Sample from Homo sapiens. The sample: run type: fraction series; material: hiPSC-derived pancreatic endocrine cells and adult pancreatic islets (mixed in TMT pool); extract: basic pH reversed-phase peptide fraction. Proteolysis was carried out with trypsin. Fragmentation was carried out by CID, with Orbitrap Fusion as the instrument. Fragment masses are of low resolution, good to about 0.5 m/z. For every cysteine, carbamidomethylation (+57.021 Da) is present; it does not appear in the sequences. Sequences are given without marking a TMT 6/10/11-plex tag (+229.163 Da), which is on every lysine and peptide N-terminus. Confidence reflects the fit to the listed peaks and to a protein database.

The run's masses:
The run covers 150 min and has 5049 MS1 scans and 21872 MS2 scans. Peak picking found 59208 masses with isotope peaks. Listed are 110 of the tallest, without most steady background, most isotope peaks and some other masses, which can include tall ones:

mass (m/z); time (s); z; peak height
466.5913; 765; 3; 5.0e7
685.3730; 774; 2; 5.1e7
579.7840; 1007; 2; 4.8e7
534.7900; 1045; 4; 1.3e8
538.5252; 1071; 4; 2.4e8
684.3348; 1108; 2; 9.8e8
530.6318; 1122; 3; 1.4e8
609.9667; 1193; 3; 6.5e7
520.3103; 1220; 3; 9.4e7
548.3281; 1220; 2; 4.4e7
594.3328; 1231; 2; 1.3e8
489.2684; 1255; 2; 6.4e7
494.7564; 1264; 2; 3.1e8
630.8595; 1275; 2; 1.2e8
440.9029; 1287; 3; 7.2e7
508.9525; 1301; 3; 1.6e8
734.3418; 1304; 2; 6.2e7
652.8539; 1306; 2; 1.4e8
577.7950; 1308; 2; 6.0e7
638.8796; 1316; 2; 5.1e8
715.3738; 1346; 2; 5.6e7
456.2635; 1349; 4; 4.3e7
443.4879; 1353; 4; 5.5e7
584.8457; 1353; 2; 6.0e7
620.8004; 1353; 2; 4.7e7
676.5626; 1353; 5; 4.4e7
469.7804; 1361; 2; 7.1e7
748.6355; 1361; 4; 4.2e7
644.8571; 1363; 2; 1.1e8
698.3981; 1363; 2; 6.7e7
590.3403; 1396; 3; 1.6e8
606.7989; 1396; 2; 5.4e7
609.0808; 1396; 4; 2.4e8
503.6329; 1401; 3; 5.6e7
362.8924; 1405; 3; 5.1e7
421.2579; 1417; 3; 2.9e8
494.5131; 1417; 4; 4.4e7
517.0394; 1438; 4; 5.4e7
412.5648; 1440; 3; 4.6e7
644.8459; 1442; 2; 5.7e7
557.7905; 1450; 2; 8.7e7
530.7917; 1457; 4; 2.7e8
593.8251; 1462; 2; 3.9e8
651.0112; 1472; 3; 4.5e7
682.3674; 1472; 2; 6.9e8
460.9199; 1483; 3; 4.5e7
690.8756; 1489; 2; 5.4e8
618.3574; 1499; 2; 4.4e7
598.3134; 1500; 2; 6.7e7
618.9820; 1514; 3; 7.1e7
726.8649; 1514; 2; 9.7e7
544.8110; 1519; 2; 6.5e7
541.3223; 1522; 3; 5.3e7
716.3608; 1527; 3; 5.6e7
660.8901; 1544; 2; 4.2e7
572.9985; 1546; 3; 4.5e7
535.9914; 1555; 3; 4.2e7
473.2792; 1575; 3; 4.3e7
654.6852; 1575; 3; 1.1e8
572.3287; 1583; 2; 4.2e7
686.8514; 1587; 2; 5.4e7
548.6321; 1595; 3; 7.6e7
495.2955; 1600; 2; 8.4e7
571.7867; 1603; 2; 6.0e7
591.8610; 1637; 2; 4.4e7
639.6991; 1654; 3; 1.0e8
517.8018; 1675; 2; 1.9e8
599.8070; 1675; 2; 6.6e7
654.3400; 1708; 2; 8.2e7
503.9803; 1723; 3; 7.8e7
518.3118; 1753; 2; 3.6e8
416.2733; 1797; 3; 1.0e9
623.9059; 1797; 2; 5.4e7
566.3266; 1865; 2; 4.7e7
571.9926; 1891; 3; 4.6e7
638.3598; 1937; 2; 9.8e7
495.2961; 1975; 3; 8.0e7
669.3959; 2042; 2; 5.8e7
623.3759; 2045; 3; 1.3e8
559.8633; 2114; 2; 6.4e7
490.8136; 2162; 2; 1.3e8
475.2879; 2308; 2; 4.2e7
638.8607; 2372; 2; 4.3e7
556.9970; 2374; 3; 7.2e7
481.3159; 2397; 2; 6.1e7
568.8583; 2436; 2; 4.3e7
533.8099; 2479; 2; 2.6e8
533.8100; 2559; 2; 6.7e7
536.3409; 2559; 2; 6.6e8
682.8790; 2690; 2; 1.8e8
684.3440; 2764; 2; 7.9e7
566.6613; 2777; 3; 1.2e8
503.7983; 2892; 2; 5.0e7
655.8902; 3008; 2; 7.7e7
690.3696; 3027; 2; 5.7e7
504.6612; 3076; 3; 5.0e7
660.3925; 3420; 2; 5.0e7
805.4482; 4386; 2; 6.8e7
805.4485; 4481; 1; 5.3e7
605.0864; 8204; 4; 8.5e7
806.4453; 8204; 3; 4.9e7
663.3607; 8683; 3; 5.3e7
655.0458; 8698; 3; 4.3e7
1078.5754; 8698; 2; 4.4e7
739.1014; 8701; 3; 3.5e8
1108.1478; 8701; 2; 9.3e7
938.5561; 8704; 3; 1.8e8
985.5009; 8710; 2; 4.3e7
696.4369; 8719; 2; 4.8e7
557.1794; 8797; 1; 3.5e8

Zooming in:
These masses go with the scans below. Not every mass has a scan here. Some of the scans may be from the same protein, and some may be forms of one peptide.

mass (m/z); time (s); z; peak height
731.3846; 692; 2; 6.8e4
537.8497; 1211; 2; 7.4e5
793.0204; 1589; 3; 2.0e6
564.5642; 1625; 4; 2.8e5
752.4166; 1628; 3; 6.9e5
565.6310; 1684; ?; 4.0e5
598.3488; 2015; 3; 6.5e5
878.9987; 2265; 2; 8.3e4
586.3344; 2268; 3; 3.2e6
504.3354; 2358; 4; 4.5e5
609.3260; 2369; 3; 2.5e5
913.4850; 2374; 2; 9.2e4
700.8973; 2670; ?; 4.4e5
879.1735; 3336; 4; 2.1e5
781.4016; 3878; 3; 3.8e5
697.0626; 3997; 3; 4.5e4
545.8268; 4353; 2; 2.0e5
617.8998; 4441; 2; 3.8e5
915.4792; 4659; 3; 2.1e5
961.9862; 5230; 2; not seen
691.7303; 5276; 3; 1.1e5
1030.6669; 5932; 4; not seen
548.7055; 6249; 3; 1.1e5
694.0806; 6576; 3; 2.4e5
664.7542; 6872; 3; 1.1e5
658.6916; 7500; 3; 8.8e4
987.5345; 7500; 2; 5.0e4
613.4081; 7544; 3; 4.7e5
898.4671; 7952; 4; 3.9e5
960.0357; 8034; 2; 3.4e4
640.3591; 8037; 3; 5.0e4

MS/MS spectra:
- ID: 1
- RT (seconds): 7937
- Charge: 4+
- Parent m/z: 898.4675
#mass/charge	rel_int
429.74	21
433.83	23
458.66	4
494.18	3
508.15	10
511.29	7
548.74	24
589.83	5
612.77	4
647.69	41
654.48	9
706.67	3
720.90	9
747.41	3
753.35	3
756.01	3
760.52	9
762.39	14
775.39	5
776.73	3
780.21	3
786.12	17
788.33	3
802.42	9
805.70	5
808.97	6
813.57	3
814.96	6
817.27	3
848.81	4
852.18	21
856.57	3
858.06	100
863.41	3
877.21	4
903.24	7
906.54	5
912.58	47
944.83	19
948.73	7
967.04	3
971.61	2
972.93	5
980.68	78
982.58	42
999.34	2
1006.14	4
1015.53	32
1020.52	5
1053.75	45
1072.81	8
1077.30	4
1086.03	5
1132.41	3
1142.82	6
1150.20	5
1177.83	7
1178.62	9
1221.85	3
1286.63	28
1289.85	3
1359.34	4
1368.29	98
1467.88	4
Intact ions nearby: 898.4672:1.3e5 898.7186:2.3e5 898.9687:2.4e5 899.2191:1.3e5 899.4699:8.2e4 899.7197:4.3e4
What it could be:
  GTHM[Oxidation]ENVYDFYKPNLASEYPIVDGK	99%
Source protein: Hydroxymethylglutaryl-CoA synthase, mitochondrial (HMGCS2, P54868)
Labelled peaks: 548.74 y3, 647.69 y4, 760.52 y5, 429.74 y6++, 508.15 b7++, 1177.83 b8, 980.68 b12++, 1142.82 b15++, 762.39 b15+++, 786.12 b16+++, 1221.85 b17++, 1286.63 b18++, 912.58 b19+++, 944.83 b20+++, 982.58 b21+++, 1015.53 b22+++, 1053.75 b23+++, 852.18 b18-H2O+++

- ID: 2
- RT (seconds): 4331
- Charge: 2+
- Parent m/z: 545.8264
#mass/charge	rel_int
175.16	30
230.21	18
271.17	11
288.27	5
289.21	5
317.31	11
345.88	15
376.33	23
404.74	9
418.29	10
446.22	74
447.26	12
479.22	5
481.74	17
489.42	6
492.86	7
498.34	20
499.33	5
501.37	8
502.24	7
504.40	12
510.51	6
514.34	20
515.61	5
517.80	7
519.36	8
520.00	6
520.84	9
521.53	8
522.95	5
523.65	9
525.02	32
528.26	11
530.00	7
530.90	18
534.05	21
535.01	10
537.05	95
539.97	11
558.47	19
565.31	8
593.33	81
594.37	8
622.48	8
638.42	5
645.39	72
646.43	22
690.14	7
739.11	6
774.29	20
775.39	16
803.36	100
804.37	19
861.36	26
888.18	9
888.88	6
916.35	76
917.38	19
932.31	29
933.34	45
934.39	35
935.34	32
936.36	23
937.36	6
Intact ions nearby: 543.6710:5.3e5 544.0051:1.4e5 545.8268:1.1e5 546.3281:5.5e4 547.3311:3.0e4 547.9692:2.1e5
What it could be:
  SEFPLLR	98%
Source protein: Protein DOP1B (DOP1B, Q9Y3R5)
Labelled peaks: 175.16 y1, 288.27 y2, 498.34 y4, 645.39 y5, 774.29 y6, 317.31 b1, 446.22 b2, 593.33 b3, 803.36 b5, 271.17 y2-NH3, 289.21 a1, 418.29 a2, 565.31 a3, 537.05 p-H2O++, 447.26 b2 13C, 499.33 y4 13C, 594.37 b3 13C, 646.43 y5 13C, 804.37 b5 13C

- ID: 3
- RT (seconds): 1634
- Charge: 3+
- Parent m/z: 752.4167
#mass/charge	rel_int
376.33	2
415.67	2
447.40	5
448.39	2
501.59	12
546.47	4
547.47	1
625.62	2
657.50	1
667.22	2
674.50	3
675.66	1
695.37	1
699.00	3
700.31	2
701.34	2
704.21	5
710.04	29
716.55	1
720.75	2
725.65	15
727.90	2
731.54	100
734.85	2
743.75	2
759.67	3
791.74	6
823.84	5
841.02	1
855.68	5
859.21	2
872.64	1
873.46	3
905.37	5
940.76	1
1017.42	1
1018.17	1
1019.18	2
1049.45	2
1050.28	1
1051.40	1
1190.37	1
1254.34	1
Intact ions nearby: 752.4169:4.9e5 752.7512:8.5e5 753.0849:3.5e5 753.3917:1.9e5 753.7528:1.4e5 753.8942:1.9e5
What it could be:
  LKEGDTM[Oxidation]M[Oxidation]GQQVAK	99%
Source protein: Prostaglandin reductase 1 (PTGR1, Q14914)
Labelled peaks: 376.33 y1, 447.40 y2, 546.47 y3, 674.50 y4, 501.59 b5++, 699.00 b8++, 791.74 b10++, 855.68 b11++, 448.39 y2 13C, 547.47 y3 13C, 675.66 y4 13C

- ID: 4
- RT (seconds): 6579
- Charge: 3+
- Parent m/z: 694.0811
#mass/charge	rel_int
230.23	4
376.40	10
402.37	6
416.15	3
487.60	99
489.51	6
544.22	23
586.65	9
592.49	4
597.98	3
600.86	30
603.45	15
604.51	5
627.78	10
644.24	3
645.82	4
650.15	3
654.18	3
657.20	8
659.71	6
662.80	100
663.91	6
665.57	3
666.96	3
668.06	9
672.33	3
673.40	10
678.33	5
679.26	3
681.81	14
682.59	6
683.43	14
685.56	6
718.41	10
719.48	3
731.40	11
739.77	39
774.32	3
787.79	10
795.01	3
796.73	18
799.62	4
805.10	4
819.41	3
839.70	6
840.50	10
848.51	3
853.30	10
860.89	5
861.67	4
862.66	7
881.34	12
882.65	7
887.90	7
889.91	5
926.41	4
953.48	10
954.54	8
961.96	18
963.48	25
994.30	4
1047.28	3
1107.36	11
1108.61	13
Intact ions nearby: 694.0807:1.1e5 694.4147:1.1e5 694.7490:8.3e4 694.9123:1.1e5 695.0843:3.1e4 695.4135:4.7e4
What it could be:
  GDKVDILYN[Deamidated]NIK	95%
Source protein: FACT complex subunit SPT16 (SUPT16H, Q9Y5B9)
Labelled peaks: 376.40 y1, 603.45 y3, 718.41 y4, 881.34 y5, 402.37 b2, 487.60 b5++, 544.22 b6++, 600.86 b7++, 681.81 b8++, 739.77 b9++, 796.73 b10++, 853.30 b11++, 731.40 a3, 840.50 b4-H2O or y10++, 604.51 y3 13C, 719.48 y4 13C

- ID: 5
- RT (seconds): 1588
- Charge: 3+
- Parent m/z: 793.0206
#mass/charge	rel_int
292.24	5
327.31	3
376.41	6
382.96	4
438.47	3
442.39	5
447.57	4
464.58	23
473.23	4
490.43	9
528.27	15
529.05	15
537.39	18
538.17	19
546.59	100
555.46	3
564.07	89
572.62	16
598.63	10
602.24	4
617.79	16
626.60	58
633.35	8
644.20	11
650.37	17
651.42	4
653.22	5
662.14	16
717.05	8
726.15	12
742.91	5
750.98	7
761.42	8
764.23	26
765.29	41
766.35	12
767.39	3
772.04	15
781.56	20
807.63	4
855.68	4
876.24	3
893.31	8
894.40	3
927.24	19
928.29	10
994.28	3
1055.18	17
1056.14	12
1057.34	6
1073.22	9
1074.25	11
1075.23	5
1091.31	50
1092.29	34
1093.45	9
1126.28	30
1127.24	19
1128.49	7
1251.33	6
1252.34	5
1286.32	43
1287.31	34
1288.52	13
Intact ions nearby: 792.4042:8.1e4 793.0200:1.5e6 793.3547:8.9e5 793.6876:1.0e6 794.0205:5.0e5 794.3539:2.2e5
What it could be:
  ENCMYQACPTQDCNK	99%
Source protein: Replication protein A 70 kDa DNA-binding subunit (RPA1, P27694)
Labelled peaks: 650.37 y3, 765.29 y4, 893.31 y5, 994.28 y6, 1091.31 y7, 546.59 y7++, 1251.33 y8, 626.60 y8++, 662.14 y9++, 726.15 y10++, 764.23 b4, 927.24 b5, 1055.18 b6, 528.27 b6++, 1126.28 b7, 564.07 b7++, 1286.32 b8, 644.20 b8++, 742.91 b10++, 876.24 y5-NH3, 651.42 y3 13C, 766.35 y4 13C, 894.40 y5 13C, 928.29 b5 13C, 1056.14 b6 13C, 1092.29 y7 13C, 1127.24 b7 13C, 1252.34 y8 13C, 1287.31 b8 13C

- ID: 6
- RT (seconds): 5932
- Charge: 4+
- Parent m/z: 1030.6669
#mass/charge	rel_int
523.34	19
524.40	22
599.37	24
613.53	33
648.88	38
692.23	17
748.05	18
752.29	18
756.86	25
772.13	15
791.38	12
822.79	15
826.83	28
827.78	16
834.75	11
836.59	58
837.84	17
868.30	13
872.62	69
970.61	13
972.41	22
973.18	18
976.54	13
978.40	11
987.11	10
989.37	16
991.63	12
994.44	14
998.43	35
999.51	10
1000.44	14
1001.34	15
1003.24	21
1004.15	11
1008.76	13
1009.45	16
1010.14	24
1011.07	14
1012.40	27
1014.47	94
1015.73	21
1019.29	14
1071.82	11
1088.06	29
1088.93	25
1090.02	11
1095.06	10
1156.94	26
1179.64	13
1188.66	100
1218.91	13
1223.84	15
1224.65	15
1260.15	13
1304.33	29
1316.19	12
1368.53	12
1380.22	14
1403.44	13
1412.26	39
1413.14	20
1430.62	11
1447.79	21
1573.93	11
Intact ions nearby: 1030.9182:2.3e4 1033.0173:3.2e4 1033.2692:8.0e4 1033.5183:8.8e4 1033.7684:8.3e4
What it could be:
  GNCFCYGHASECAPVDGFNEEVEGMVHGHCM[Oxidation]CR at M+1	90%
Source protein: Laminin subunit beta-1 (LAMB1, P07942)
Labelled peaks: 836.59 y6, 1188.66 y20++, 1304.33 y22++, 1368.53 y23++, 1412.26 y24++, 1447.79 y25++, 868.30 b5, 613.53 b8++, 648.88 b9++, 756.86 b11++, 872.62 b13++, 970.61 b15++, 1316.19 b21++, 1573.93 b26++, 1014.47 b6-NH3

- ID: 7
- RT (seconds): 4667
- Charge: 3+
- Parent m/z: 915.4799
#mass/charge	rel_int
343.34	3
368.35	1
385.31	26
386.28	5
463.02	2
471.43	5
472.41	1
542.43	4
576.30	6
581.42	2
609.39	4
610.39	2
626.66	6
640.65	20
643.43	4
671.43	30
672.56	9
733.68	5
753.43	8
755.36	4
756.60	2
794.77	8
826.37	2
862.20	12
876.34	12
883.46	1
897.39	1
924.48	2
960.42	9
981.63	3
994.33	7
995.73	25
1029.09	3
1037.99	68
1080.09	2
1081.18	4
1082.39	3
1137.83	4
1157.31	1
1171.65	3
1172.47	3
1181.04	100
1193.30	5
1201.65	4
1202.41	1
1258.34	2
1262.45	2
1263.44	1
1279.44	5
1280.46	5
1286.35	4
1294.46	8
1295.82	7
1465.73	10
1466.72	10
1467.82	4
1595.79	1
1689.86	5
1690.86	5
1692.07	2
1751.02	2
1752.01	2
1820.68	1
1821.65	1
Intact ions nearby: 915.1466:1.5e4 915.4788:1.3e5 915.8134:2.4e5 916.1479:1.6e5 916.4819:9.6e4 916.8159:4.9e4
What it could be:
  LQAEPRPEEPPNYPAAPASDPLR	99%
Source protein: Lysine-specific demethylase 5C (KDM5C, P41229)
Labelled peaks: 385.31 y3, 755.36 y7, 994.33 y10, 1465.73 y14, 733.68 y14++, 862.20 y16++, 1037.99 y19++, 1137.83 y21++, 1201.65 y22++, 343.34 b1, 471.43 b2, 542.43 b3, 671.43 b4, 463.02 b6++, 640.65 b9++, 1751.02 b13, 876.34 b13++, 960.42 b15++, 995.73 b16++, 1181.04 b20++, 1171.65 b20-H2O++, 643.43 a4, 386.28 y3 13C, 472.41 b2 13C, 672.56 b4 13C, 1466.72 y14 13C, 1752.01 b13 13C

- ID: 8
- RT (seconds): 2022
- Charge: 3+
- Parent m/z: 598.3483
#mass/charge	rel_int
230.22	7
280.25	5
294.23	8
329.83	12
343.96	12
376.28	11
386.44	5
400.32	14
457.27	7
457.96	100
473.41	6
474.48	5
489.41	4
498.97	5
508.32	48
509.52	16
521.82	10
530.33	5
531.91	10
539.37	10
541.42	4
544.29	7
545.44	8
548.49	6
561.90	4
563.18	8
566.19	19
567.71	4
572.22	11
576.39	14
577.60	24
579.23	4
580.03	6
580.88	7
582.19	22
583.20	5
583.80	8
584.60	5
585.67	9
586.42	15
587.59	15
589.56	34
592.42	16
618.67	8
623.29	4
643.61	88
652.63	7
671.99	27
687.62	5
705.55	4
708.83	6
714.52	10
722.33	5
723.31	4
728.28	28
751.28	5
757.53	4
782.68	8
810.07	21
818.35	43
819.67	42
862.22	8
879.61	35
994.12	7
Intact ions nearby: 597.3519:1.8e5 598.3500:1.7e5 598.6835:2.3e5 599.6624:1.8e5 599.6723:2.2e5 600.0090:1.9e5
What it could be:
  KVIDQQN[Deamidated]GLYR	99%
Source protein: Replication protein A 70 kDa DNA-binding subunit (RPA1, P27694)
Labelled peaks: 508.32 y4, 623.29 y5, 376.28 y6++, 879.61 y7, 343.96 b2++, 400.32 b3++, 457.96 b4++, 521.82 b5++, 643.61 b7++, 671.99 b8++, 810.07 b10++, 545.44 y9-H2O++, 782.68 b3-NH3, 592.42 p-H2O+++

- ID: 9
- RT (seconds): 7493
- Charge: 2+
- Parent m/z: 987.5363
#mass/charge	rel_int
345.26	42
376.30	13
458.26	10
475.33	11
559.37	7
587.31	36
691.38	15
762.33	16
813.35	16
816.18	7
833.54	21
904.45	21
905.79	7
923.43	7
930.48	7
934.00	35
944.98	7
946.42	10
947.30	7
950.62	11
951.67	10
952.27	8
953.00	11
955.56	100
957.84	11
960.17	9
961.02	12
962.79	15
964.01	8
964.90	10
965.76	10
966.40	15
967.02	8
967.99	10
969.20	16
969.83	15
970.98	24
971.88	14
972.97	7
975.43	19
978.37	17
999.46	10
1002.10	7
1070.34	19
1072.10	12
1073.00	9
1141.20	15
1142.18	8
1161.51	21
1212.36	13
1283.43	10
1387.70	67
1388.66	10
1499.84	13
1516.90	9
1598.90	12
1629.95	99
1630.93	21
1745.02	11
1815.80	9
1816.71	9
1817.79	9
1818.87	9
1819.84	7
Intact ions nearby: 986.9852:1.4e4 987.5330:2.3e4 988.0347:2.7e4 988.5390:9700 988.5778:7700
What it could be:
  N[Deamidated]LEPEWAAAASEVK	98%
Source protein: Protein disulfide-isomerase A6 (PDIA6, Q15084)
Labelled peaks: 376.30 y1, 475.33 y2, 691.38 y4, 762.33 y5, 833.54 y6, 904.45 y7, 975.43 y8, 1161.51 y9, 1387.70 y11, 1516.90 y12, 1629.95 y13, 345.26 b1, 458.26 b2, 587.31 b3, 813.35 b5, 999.46 b6, 1070.34 b7, 1212.36 b9, 1283.43 b10, 1598.90 b13, 559.37 a3, 1499.84 b12 or y12-NH3, 978.37 p-H2O++, 1388.66 y11 13C, 1630.93 y13 13C

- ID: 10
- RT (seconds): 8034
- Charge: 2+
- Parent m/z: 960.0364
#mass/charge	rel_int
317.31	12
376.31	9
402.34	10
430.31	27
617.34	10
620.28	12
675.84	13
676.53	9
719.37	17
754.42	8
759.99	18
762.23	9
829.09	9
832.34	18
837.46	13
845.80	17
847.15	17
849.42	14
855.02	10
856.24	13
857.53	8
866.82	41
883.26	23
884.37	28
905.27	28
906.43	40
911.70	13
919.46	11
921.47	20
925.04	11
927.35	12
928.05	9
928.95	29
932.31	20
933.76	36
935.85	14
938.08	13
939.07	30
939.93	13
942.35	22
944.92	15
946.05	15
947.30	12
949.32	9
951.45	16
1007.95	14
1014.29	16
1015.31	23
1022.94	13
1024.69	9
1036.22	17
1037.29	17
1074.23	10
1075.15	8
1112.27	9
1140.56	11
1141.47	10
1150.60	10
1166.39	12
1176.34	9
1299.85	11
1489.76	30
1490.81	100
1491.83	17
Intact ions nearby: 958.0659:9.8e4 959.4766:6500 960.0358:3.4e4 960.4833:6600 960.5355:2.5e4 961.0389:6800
What it could be:
  SIPNLEMPPATGPLPR	90%
Source protein: Sickle tail protein homolog (KIAA1217, Q5T5P2)
Labelled peaks: 905.27 y9, 1036.22 y10, 1489.76 y14, 430.31 b2, 754.42 b5, 883.26 b6, 1014.29 b7

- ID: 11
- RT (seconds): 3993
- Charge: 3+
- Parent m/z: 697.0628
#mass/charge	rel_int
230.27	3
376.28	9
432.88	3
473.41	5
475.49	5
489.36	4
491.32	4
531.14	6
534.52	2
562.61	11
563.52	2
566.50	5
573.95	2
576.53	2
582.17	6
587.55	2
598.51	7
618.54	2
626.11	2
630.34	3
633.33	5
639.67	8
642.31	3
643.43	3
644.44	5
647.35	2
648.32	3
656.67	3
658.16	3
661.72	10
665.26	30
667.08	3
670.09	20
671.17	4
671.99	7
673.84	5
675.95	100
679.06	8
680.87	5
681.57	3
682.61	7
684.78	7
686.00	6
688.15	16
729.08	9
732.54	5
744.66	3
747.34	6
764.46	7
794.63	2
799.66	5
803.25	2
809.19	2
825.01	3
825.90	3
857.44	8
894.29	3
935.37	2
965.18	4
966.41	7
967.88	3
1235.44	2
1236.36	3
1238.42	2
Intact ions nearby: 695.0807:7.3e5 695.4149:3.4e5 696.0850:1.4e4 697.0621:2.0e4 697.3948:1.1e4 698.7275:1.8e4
What it could be:
  KYNIM[Oxidation]AFNAADK	99%
Source protein: General transcription factor IIF subunit 1 (GTF2F1, P35269)
Labelled peaks: 376.28 y1, 491.32 y2, 633.33 y4, 747.34 y5, 670.09 y10++, 587.55 b1, 598.51 b6++, 671.99 b7++, 729.08 b8++, 764.46 b9++, 857.44 b11++, 732.54 b2-H2O, 562.61 y3 or b5++, 661.72 y10-H2O++ or y10-NH3++

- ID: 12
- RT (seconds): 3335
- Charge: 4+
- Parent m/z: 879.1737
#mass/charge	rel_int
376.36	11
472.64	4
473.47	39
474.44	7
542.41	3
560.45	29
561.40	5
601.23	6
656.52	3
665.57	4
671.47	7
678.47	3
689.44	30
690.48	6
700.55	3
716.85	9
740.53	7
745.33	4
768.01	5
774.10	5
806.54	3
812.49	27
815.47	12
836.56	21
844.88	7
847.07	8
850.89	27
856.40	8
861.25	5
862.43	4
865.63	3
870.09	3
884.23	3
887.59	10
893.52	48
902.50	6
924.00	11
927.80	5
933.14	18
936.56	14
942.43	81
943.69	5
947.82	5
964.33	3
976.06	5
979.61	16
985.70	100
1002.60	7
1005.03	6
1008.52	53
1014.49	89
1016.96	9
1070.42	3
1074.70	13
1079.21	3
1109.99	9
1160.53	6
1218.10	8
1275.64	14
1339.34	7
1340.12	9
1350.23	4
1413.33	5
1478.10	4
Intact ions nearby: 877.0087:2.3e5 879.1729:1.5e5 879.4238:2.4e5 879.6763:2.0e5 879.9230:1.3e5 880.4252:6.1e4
What it could be:
  FSHVDSPNSECKGEDATDDQFESPK	99%
Source protein: Sickle tail protein homolog (KIAA1217, Q5T5P2)
Labelled peaks: 376.36 y1, 473.47 y2, 560.45 y3, 689.44 y4, 836.56 y5, 1350.23 y20++, 700.55 b4, 815.47 b5, 902.50 b6, 665.57 b10++, 924.00 b12++, 1016.96 b14++, 1074.70 b15++, 716.85 b15+++, 1109.99 b16++, 1160.53 b17++, 1218.10 b18++, 812.49 b18+++, 1275.64 b19++, 850.89 b19+++, 893.52 b20+++, 1413.33 b21++, 942.43 b21+++, 985.70 b22+++, 1014.49 b23+++, 542.41 y3-H2O, 671.47 y4-H2O, 933.14 y21-H2O+++ or y21-NH3+++, 474.44 y2 13C, 561.40 y3 13C, 690.48 y4 13C

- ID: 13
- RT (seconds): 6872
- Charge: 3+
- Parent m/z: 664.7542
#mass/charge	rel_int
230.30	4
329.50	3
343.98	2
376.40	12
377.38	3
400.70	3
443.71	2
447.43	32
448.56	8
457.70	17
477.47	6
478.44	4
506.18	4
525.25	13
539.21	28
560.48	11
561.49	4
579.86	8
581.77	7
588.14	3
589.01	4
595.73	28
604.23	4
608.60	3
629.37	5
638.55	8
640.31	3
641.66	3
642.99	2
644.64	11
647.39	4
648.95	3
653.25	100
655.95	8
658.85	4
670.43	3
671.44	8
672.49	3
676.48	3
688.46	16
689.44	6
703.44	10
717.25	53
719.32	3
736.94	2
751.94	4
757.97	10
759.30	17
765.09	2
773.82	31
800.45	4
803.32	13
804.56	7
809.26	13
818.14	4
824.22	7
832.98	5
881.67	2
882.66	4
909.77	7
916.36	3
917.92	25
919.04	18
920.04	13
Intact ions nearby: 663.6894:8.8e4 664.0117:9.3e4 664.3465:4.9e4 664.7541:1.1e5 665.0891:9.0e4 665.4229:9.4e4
What it could be:
  VKLNYLDQIAK	99%
Source protein: Lysine-specific demethylase 5C (KDM5C, P41229) (or a close relative)
Labelled peaks: 376.40 y1, 447.43 y2, 560.48 y3, 688.46 y4, 457.70 b4++, 539.21 b5++, 595.73 b6++, 653.25 b7++, 717.25 b8++, 773.82 b9++, 809.26 b10++, 377.38 y1 13C, 448.56 y2 13C, 561.49 y3 13C, 689.44 y4 13C

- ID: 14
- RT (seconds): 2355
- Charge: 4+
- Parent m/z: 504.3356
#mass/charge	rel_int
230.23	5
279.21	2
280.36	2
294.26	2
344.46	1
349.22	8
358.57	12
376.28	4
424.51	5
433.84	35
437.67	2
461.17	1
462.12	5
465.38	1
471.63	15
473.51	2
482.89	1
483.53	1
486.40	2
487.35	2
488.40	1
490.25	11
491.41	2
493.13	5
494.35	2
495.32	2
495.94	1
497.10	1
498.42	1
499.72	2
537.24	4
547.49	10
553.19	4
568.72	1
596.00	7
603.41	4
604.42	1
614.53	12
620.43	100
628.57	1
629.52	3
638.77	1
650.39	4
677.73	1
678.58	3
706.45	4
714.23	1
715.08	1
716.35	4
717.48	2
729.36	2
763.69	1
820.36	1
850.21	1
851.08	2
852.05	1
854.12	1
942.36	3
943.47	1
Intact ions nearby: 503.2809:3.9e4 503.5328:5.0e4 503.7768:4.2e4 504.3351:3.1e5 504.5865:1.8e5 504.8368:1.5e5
What it could be:
  KQKPELLNK	99%
Source protein: FACT complex subunit SPT16 (SUPT16H, Q9Y5B9)
Labelled peaks: 376.28 y1, 490.25 y2, 603.41 y3, 716.35 y4, 942.36 y6, 433.84 b5+++, 706.45 b6++, 547.49 b8+++, 358.57 y4++ or b2++, 471.63 y6++ or b6+++, 491.41 y2 13C, 604.42 y3 13C, 717.48 y4 13C, 943.47 y6 13C

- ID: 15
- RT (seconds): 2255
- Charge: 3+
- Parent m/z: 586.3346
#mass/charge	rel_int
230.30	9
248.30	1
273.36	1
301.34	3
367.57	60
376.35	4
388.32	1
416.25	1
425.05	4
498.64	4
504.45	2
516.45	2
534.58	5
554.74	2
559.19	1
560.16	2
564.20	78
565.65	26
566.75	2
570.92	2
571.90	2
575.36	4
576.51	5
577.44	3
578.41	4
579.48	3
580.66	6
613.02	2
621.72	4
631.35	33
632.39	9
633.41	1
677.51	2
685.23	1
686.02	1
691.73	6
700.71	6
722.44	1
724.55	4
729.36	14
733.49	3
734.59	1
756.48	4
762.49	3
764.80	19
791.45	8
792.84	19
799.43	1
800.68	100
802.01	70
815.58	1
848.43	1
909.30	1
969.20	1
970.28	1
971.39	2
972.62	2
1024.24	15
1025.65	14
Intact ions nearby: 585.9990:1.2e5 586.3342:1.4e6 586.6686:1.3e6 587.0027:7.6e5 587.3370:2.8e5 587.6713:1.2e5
What it could be:
  ASQDMFDKK	99%
Source protein: Hydroxymethylglutaryl-CoA synthase, mitochondrial (HMGCS2, P54868)
Labelled peaks: 376.35 y1, 733.49 y2, 367.57 y2++, 425.05 y3++, 498.64 y4++, 564.20 y5++, 621.72 y6++, 729.36 y8++, 301.34 b1, 631.35 b4, 762.49 b5, 1024.24 b7, 691.73 b8++, 580.66 p-H2O+++, 632.39 b4 13C, 734.59 y2 13C

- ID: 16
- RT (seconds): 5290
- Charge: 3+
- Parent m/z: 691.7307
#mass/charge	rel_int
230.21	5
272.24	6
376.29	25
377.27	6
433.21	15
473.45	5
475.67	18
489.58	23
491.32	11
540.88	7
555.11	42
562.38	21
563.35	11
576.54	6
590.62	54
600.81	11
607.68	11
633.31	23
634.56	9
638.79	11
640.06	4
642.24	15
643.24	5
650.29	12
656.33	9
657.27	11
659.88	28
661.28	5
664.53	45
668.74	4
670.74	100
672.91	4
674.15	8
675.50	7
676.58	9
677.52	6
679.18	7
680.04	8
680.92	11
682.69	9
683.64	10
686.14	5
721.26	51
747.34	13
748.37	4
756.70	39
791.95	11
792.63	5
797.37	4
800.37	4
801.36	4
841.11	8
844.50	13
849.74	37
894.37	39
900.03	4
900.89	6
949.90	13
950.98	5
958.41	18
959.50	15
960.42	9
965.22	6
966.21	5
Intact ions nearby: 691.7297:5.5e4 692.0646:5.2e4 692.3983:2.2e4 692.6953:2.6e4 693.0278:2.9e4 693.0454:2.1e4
Compared with scan 11, this peptide measures about 16.00 Da lighter. Recurring here: that scan's y1, y2, y4 and y5. Shifted by that mass, divided by the ion's charge: that scan's b6++ to 590.62, b8++ to 721.26, b9++ to 756.70, b11++ to 849.74.
What it could be:
  KYNIMAFNAADK	99%
Source protein: General transcription factor IIF subunit 1 (GTF2F1, P35269)
Labelled peaks: 376.29 y1, 491.32 y2, 562.38 y3, 633.31 y4, 747.34 y5, 894.37 y6, 489.58 b4++, 555.11 b5++, 590.62 b6++, 721.26 b8++, 756.70 b9++, 791.95 b10++, 849.74 b11++, 377.27 y1 13C, 748.37 y5 13C

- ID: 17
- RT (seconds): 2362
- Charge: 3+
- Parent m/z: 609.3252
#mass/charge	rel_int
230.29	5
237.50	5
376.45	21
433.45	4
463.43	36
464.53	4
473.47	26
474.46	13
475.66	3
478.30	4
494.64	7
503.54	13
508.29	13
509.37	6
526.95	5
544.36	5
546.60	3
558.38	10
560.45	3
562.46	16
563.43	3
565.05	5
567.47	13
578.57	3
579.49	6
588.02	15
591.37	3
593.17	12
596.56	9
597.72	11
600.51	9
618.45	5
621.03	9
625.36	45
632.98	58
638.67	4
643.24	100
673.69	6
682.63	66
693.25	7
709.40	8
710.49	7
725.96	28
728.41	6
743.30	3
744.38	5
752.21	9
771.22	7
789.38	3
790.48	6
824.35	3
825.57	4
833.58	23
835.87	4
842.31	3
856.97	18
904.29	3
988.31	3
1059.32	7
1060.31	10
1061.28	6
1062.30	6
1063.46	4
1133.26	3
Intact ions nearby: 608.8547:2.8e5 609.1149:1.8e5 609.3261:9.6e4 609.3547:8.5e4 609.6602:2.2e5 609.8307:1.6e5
What it could be:
  VTETEDTQMVSK	90%
Source protein: Microtubule-associated tumor suppressor 1 (MTUS1, Q9ULD2)
Labelled peaks: 376.45 y1, 463.43 y2, 562.46 y3, 789.38 b5, 503.54 b7++, 567.47 b8++, 632.98 b9++, 682.63 b10++, 725.96 b11++, 544.36 y3-H2O, 625.36 y9-H2O++, 558.38 b8-H2O++, 464.53 y2 13C, 563.43 y3 13C

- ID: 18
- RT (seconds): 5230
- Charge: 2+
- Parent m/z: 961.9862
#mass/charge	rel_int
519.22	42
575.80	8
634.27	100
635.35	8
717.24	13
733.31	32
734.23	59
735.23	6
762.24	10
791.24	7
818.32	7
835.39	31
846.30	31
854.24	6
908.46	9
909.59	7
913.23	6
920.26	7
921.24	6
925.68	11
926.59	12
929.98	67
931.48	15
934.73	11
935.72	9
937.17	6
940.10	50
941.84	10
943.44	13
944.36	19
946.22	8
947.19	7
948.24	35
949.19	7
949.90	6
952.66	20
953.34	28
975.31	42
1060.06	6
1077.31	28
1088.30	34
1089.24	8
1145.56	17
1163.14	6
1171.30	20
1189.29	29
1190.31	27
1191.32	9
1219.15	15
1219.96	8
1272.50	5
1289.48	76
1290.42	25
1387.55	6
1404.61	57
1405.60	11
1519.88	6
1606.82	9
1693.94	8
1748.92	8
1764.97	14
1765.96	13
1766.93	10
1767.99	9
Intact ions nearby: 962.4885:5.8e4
What it could be:
  SSDDVIELTPSNFNR	99%
Source protein: Protein disulfide-isomerase A6 (PDIA6, Q15084)
Labelled peaks: 734.23 y6, 835.39 y7, 948.24 y8, 1077.31 y9, 1289.48 y11, 1404.61 y12, 1606.82 y14, 519.22 b3, 634.27 b4, 733.31 b5, 846.30 b6, 975.31 b7, 1088.30 b8, 1189.29 b9, 1748.92 b14, 717.24 y6-NH3, 1272.50 y11-NH3, 1387.55 y12-NH3, 1171.30 b9-H2O, 952.66 p-H2O++, 635.35 b4 13C, 735.23 y6 13C, 949.19 y8 13C, 1089.24 b8 13C, 1290.42 y11 13C, 1405.60 y12 13C

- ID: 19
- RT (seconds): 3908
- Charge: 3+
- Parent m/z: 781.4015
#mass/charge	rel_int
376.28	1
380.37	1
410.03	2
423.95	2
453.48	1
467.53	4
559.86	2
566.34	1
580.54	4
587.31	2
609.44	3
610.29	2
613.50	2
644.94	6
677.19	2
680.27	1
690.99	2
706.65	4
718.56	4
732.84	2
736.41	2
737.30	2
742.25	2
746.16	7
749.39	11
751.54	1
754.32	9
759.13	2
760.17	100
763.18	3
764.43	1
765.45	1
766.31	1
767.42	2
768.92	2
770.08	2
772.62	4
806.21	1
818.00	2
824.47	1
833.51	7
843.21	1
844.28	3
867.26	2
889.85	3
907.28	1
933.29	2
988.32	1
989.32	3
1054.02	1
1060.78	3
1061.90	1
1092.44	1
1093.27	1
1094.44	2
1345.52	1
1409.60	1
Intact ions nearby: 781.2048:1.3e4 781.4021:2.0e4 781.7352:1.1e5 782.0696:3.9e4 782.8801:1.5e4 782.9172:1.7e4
What it could be:
  KCVSPEEFTEIM[Oxidation]NQR	99%
Source protein: Hydroxymethylglutaryl-CoA synthase, mitochondrial (HMGCS2, P54868)
Labelled peaks: 677.19 y5, 467.53 b4++, 580.54 b6++, 644.94 b7++, 718.56 b8++, 768.92 b9++, 833.51 b10++, 889.85 b11++, 760.17 b9-H2O++

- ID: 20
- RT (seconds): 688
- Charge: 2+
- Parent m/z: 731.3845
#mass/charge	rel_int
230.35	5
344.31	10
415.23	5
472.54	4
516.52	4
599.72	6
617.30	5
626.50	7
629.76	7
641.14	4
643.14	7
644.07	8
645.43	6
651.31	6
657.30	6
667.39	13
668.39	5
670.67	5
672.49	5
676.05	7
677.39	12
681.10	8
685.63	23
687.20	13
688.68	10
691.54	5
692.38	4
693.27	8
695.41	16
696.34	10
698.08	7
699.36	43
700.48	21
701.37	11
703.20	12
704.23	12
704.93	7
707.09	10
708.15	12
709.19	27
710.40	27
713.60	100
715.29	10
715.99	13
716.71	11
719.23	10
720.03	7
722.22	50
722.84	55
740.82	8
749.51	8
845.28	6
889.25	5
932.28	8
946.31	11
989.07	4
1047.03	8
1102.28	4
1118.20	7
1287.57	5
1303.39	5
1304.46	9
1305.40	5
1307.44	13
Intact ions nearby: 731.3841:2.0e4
What it could be:
  NATGNSASGLGAGR	99%
Source protein: Tectonin beta-propeller repeat-containing protein 1 (TECPR1, Q7Z6L1)
Labelled peaks: 617.30 y7, 946.31 y11, 344.31 b1, 415.23 b2, 687.20 b5, 845.28 b7, 932.28 b8, 1287.57 b13, 722.84 p-H2O++

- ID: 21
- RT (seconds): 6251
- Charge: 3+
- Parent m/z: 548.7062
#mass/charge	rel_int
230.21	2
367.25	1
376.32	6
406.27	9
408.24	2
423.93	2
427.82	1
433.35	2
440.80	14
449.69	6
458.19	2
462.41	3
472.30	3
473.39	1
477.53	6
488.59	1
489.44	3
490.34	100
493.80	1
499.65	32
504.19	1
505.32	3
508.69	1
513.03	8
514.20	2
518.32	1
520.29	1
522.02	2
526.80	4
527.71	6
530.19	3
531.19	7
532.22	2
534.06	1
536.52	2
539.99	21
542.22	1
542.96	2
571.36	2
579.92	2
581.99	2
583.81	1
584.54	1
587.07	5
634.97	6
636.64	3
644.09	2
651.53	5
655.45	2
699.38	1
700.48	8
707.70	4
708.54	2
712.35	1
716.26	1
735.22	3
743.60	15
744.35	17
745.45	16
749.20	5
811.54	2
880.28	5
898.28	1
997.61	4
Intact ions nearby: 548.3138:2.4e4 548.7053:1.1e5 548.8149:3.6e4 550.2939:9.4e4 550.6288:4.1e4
What it could be:
  LEINVLKK	90%
Source protein: Dual specificity protein kinase CLK3 (CLK3, P49761)
Labelled peaks: 376.32 y1, 423.93 y3++, 587.07 y6++, 651.53 y7++, 472.30 b2, 634.97 b7++, 473.39 b2 13C

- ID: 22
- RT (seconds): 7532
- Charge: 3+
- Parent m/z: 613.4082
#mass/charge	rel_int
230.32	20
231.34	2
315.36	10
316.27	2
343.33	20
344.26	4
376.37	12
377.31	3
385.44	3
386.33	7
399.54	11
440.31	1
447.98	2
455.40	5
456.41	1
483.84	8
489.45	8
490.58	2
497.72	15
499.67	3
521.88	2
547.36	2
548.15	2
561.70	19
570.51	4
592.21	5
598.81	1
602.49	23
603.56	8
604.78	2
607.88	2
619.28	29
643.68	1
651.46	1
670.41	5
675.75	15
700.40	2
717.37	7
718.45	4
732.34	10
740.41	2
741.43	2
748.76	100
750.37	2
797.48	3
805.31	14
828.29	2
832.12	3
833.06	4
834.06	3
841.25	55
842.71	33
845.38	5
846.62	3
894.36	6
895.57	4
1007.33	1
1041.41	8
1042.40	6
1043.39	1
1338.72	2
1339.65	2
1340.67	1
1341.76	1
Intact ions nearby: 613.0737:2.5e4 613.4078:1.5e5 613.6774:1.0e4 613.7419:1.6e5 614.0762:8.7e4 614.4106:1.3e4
What it could be:
  LPKPVQDLIK	99%
Source protein: Poly [ADP-ribose] polymerase 1 (PARP1, P09874)
Labelled peaks: 376.37 y1, 489.45 y2, 602.49 y3, 717.37 y4, 845.38 y5, 1041.41 y7, 748.76 y9++, 343.33 b1, 797.48 b3, 399.54 b3++, 447.98 b4++, 497.72 b5++, 561.70 b6++, 619.28 b7++, 675.75 b8++, 732.34 b9++, 315.36 a1, 377.31 y1 13C, 490.58 y2 13C, 603.56 y3 13C, 718.45 y4 13C, 1042.40 y7 13C

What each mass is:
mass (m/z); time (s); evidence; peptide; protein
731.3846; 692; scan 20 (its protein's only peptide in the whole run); NATGNSASGLGAGR; TECPR1 (rests on one peptide)
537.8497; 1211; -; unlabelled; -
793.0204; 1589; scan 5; ENCMYQACPTQDCNK; RPA1
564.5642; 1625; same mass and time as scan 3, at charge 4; LKEGDTM[Oxidation]M[Oxidation]GQQVAK; PTGR1
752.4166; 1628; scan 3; LKEGDTM[Oxidation]M[Oxidation]GQQVAK; PTGR1
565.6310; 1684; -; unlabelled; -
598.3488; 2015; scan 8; KVIDQQN[Deamidated]GLYR; RPA1
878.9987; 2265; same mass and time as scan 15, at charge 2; ASQDMFDKK; HMGCS2
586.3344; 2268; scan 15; ASQDMFDKK; HMGCS2
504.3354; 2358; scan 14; KQKPELLNK; SUPT16H
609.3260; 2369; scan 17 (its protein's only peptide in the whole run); VTETEDTQMVSK; MTUS1 (rests on one peptide)
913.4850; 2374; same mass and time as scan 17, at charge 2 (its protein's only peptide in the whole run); VTETEDTQMVSK; MTUS1 (rests on one peptide)
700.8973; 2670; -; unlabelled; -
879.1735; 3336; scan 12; FSHVDSPNSECKGEDATDDQFESPK; KIAA1217
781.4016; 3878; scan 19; KCVSPEEFTEIM[Oxidation]NQR; HMGCS2
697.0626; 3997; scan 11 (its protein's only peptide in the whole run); KYNIM[Oxidation]AFNAADK; GTF2F1 (rests on one peptide)
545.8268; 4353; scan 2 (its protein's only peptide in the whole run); SEFPLLR; DOP1B (rests on one peptide)
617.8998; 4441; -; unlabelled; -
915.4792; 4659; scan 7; LQAEPRPEEPPNYPAAPASDPLR; KDM5C
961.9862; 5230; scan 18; SSDDVIELTPSNFNR; PDIA6
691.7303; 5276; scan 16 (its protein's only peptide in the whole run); KYNIMAFNAADK; GTF2F1 (rests on one peptide)
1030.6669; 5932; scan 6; GNCFCYGHASECAPVDGFNEEVEGMVHGHCM[Oxidation]CR at M+1; LAMB1
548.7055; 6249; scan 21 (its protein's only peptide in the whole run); LEINVLKK; CLK3 (rests on one peptide)
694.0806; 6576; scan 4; GDKVDILYN[Deamidated]NIK; SUPT16H
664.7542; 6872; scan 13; VKLNYLDQIAK; KDM5C (or a close relative)
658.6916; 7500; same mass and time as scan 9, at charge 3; N[Deamidated]LEPEWAAAASEVK; PDIA6
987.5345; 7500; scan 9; N[Deamidated]LEPEWAAAASEVK; PDIA6
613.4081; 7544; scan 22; LPKPVQDLIK; PARP1
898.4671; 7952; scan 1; GTHM[Oxidation]ENVYDFYKPNLASEYPIVDGK; HMGCS2
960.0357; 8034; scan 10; SIPNLEMPPATGPLPR; KIAA1217
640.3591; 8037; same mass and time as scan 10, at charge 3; SIPNLEMPPATGPLPR; KIAA1217

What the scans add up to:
- Scans 1, 15 and 19: 3 peptides of Hydroxymethylglutaryl-CoA synthase, mitochondrial (HMGCS2, P54868). These scans cover residues 232-256, 359-367 and 453-467 of its 508 residues.
- Scans 4 and 14: 2 peptides of FACT complex subunit SPT16 (SUPT16H, Q9Y5B9). These scans cover residues 335-343 and 694-705 of its 1047 residues.
- Scans 5 and 8: 2 peptides of Replication protein A 70 kDa DNA-binding subunit (RPA1, P27694). These scans cover residues 474-499 of its 616 residues.
- Scans 7 and 13: 2 peptides of Lysine-specific demethylase 5C (KDM5C, P41229). These scans cover residues 81-91 and 1315-1337 of its 1560 residues. 1 of the peptides could also come from a close relative.
- Scans 9 and 18: 2 peptides of Protein disulfide-isomerase A6 (PDIA6, Q15084). These scans cover residues 23-37 and 195-208 of its 440 residues.
- Scans 10 and 12: 2 peptides of Sickle tail protein homolog (KIAA1217, Q5T5P2). These scans cover residues 1001-1016 and 1546-1570 of its 1943 residues.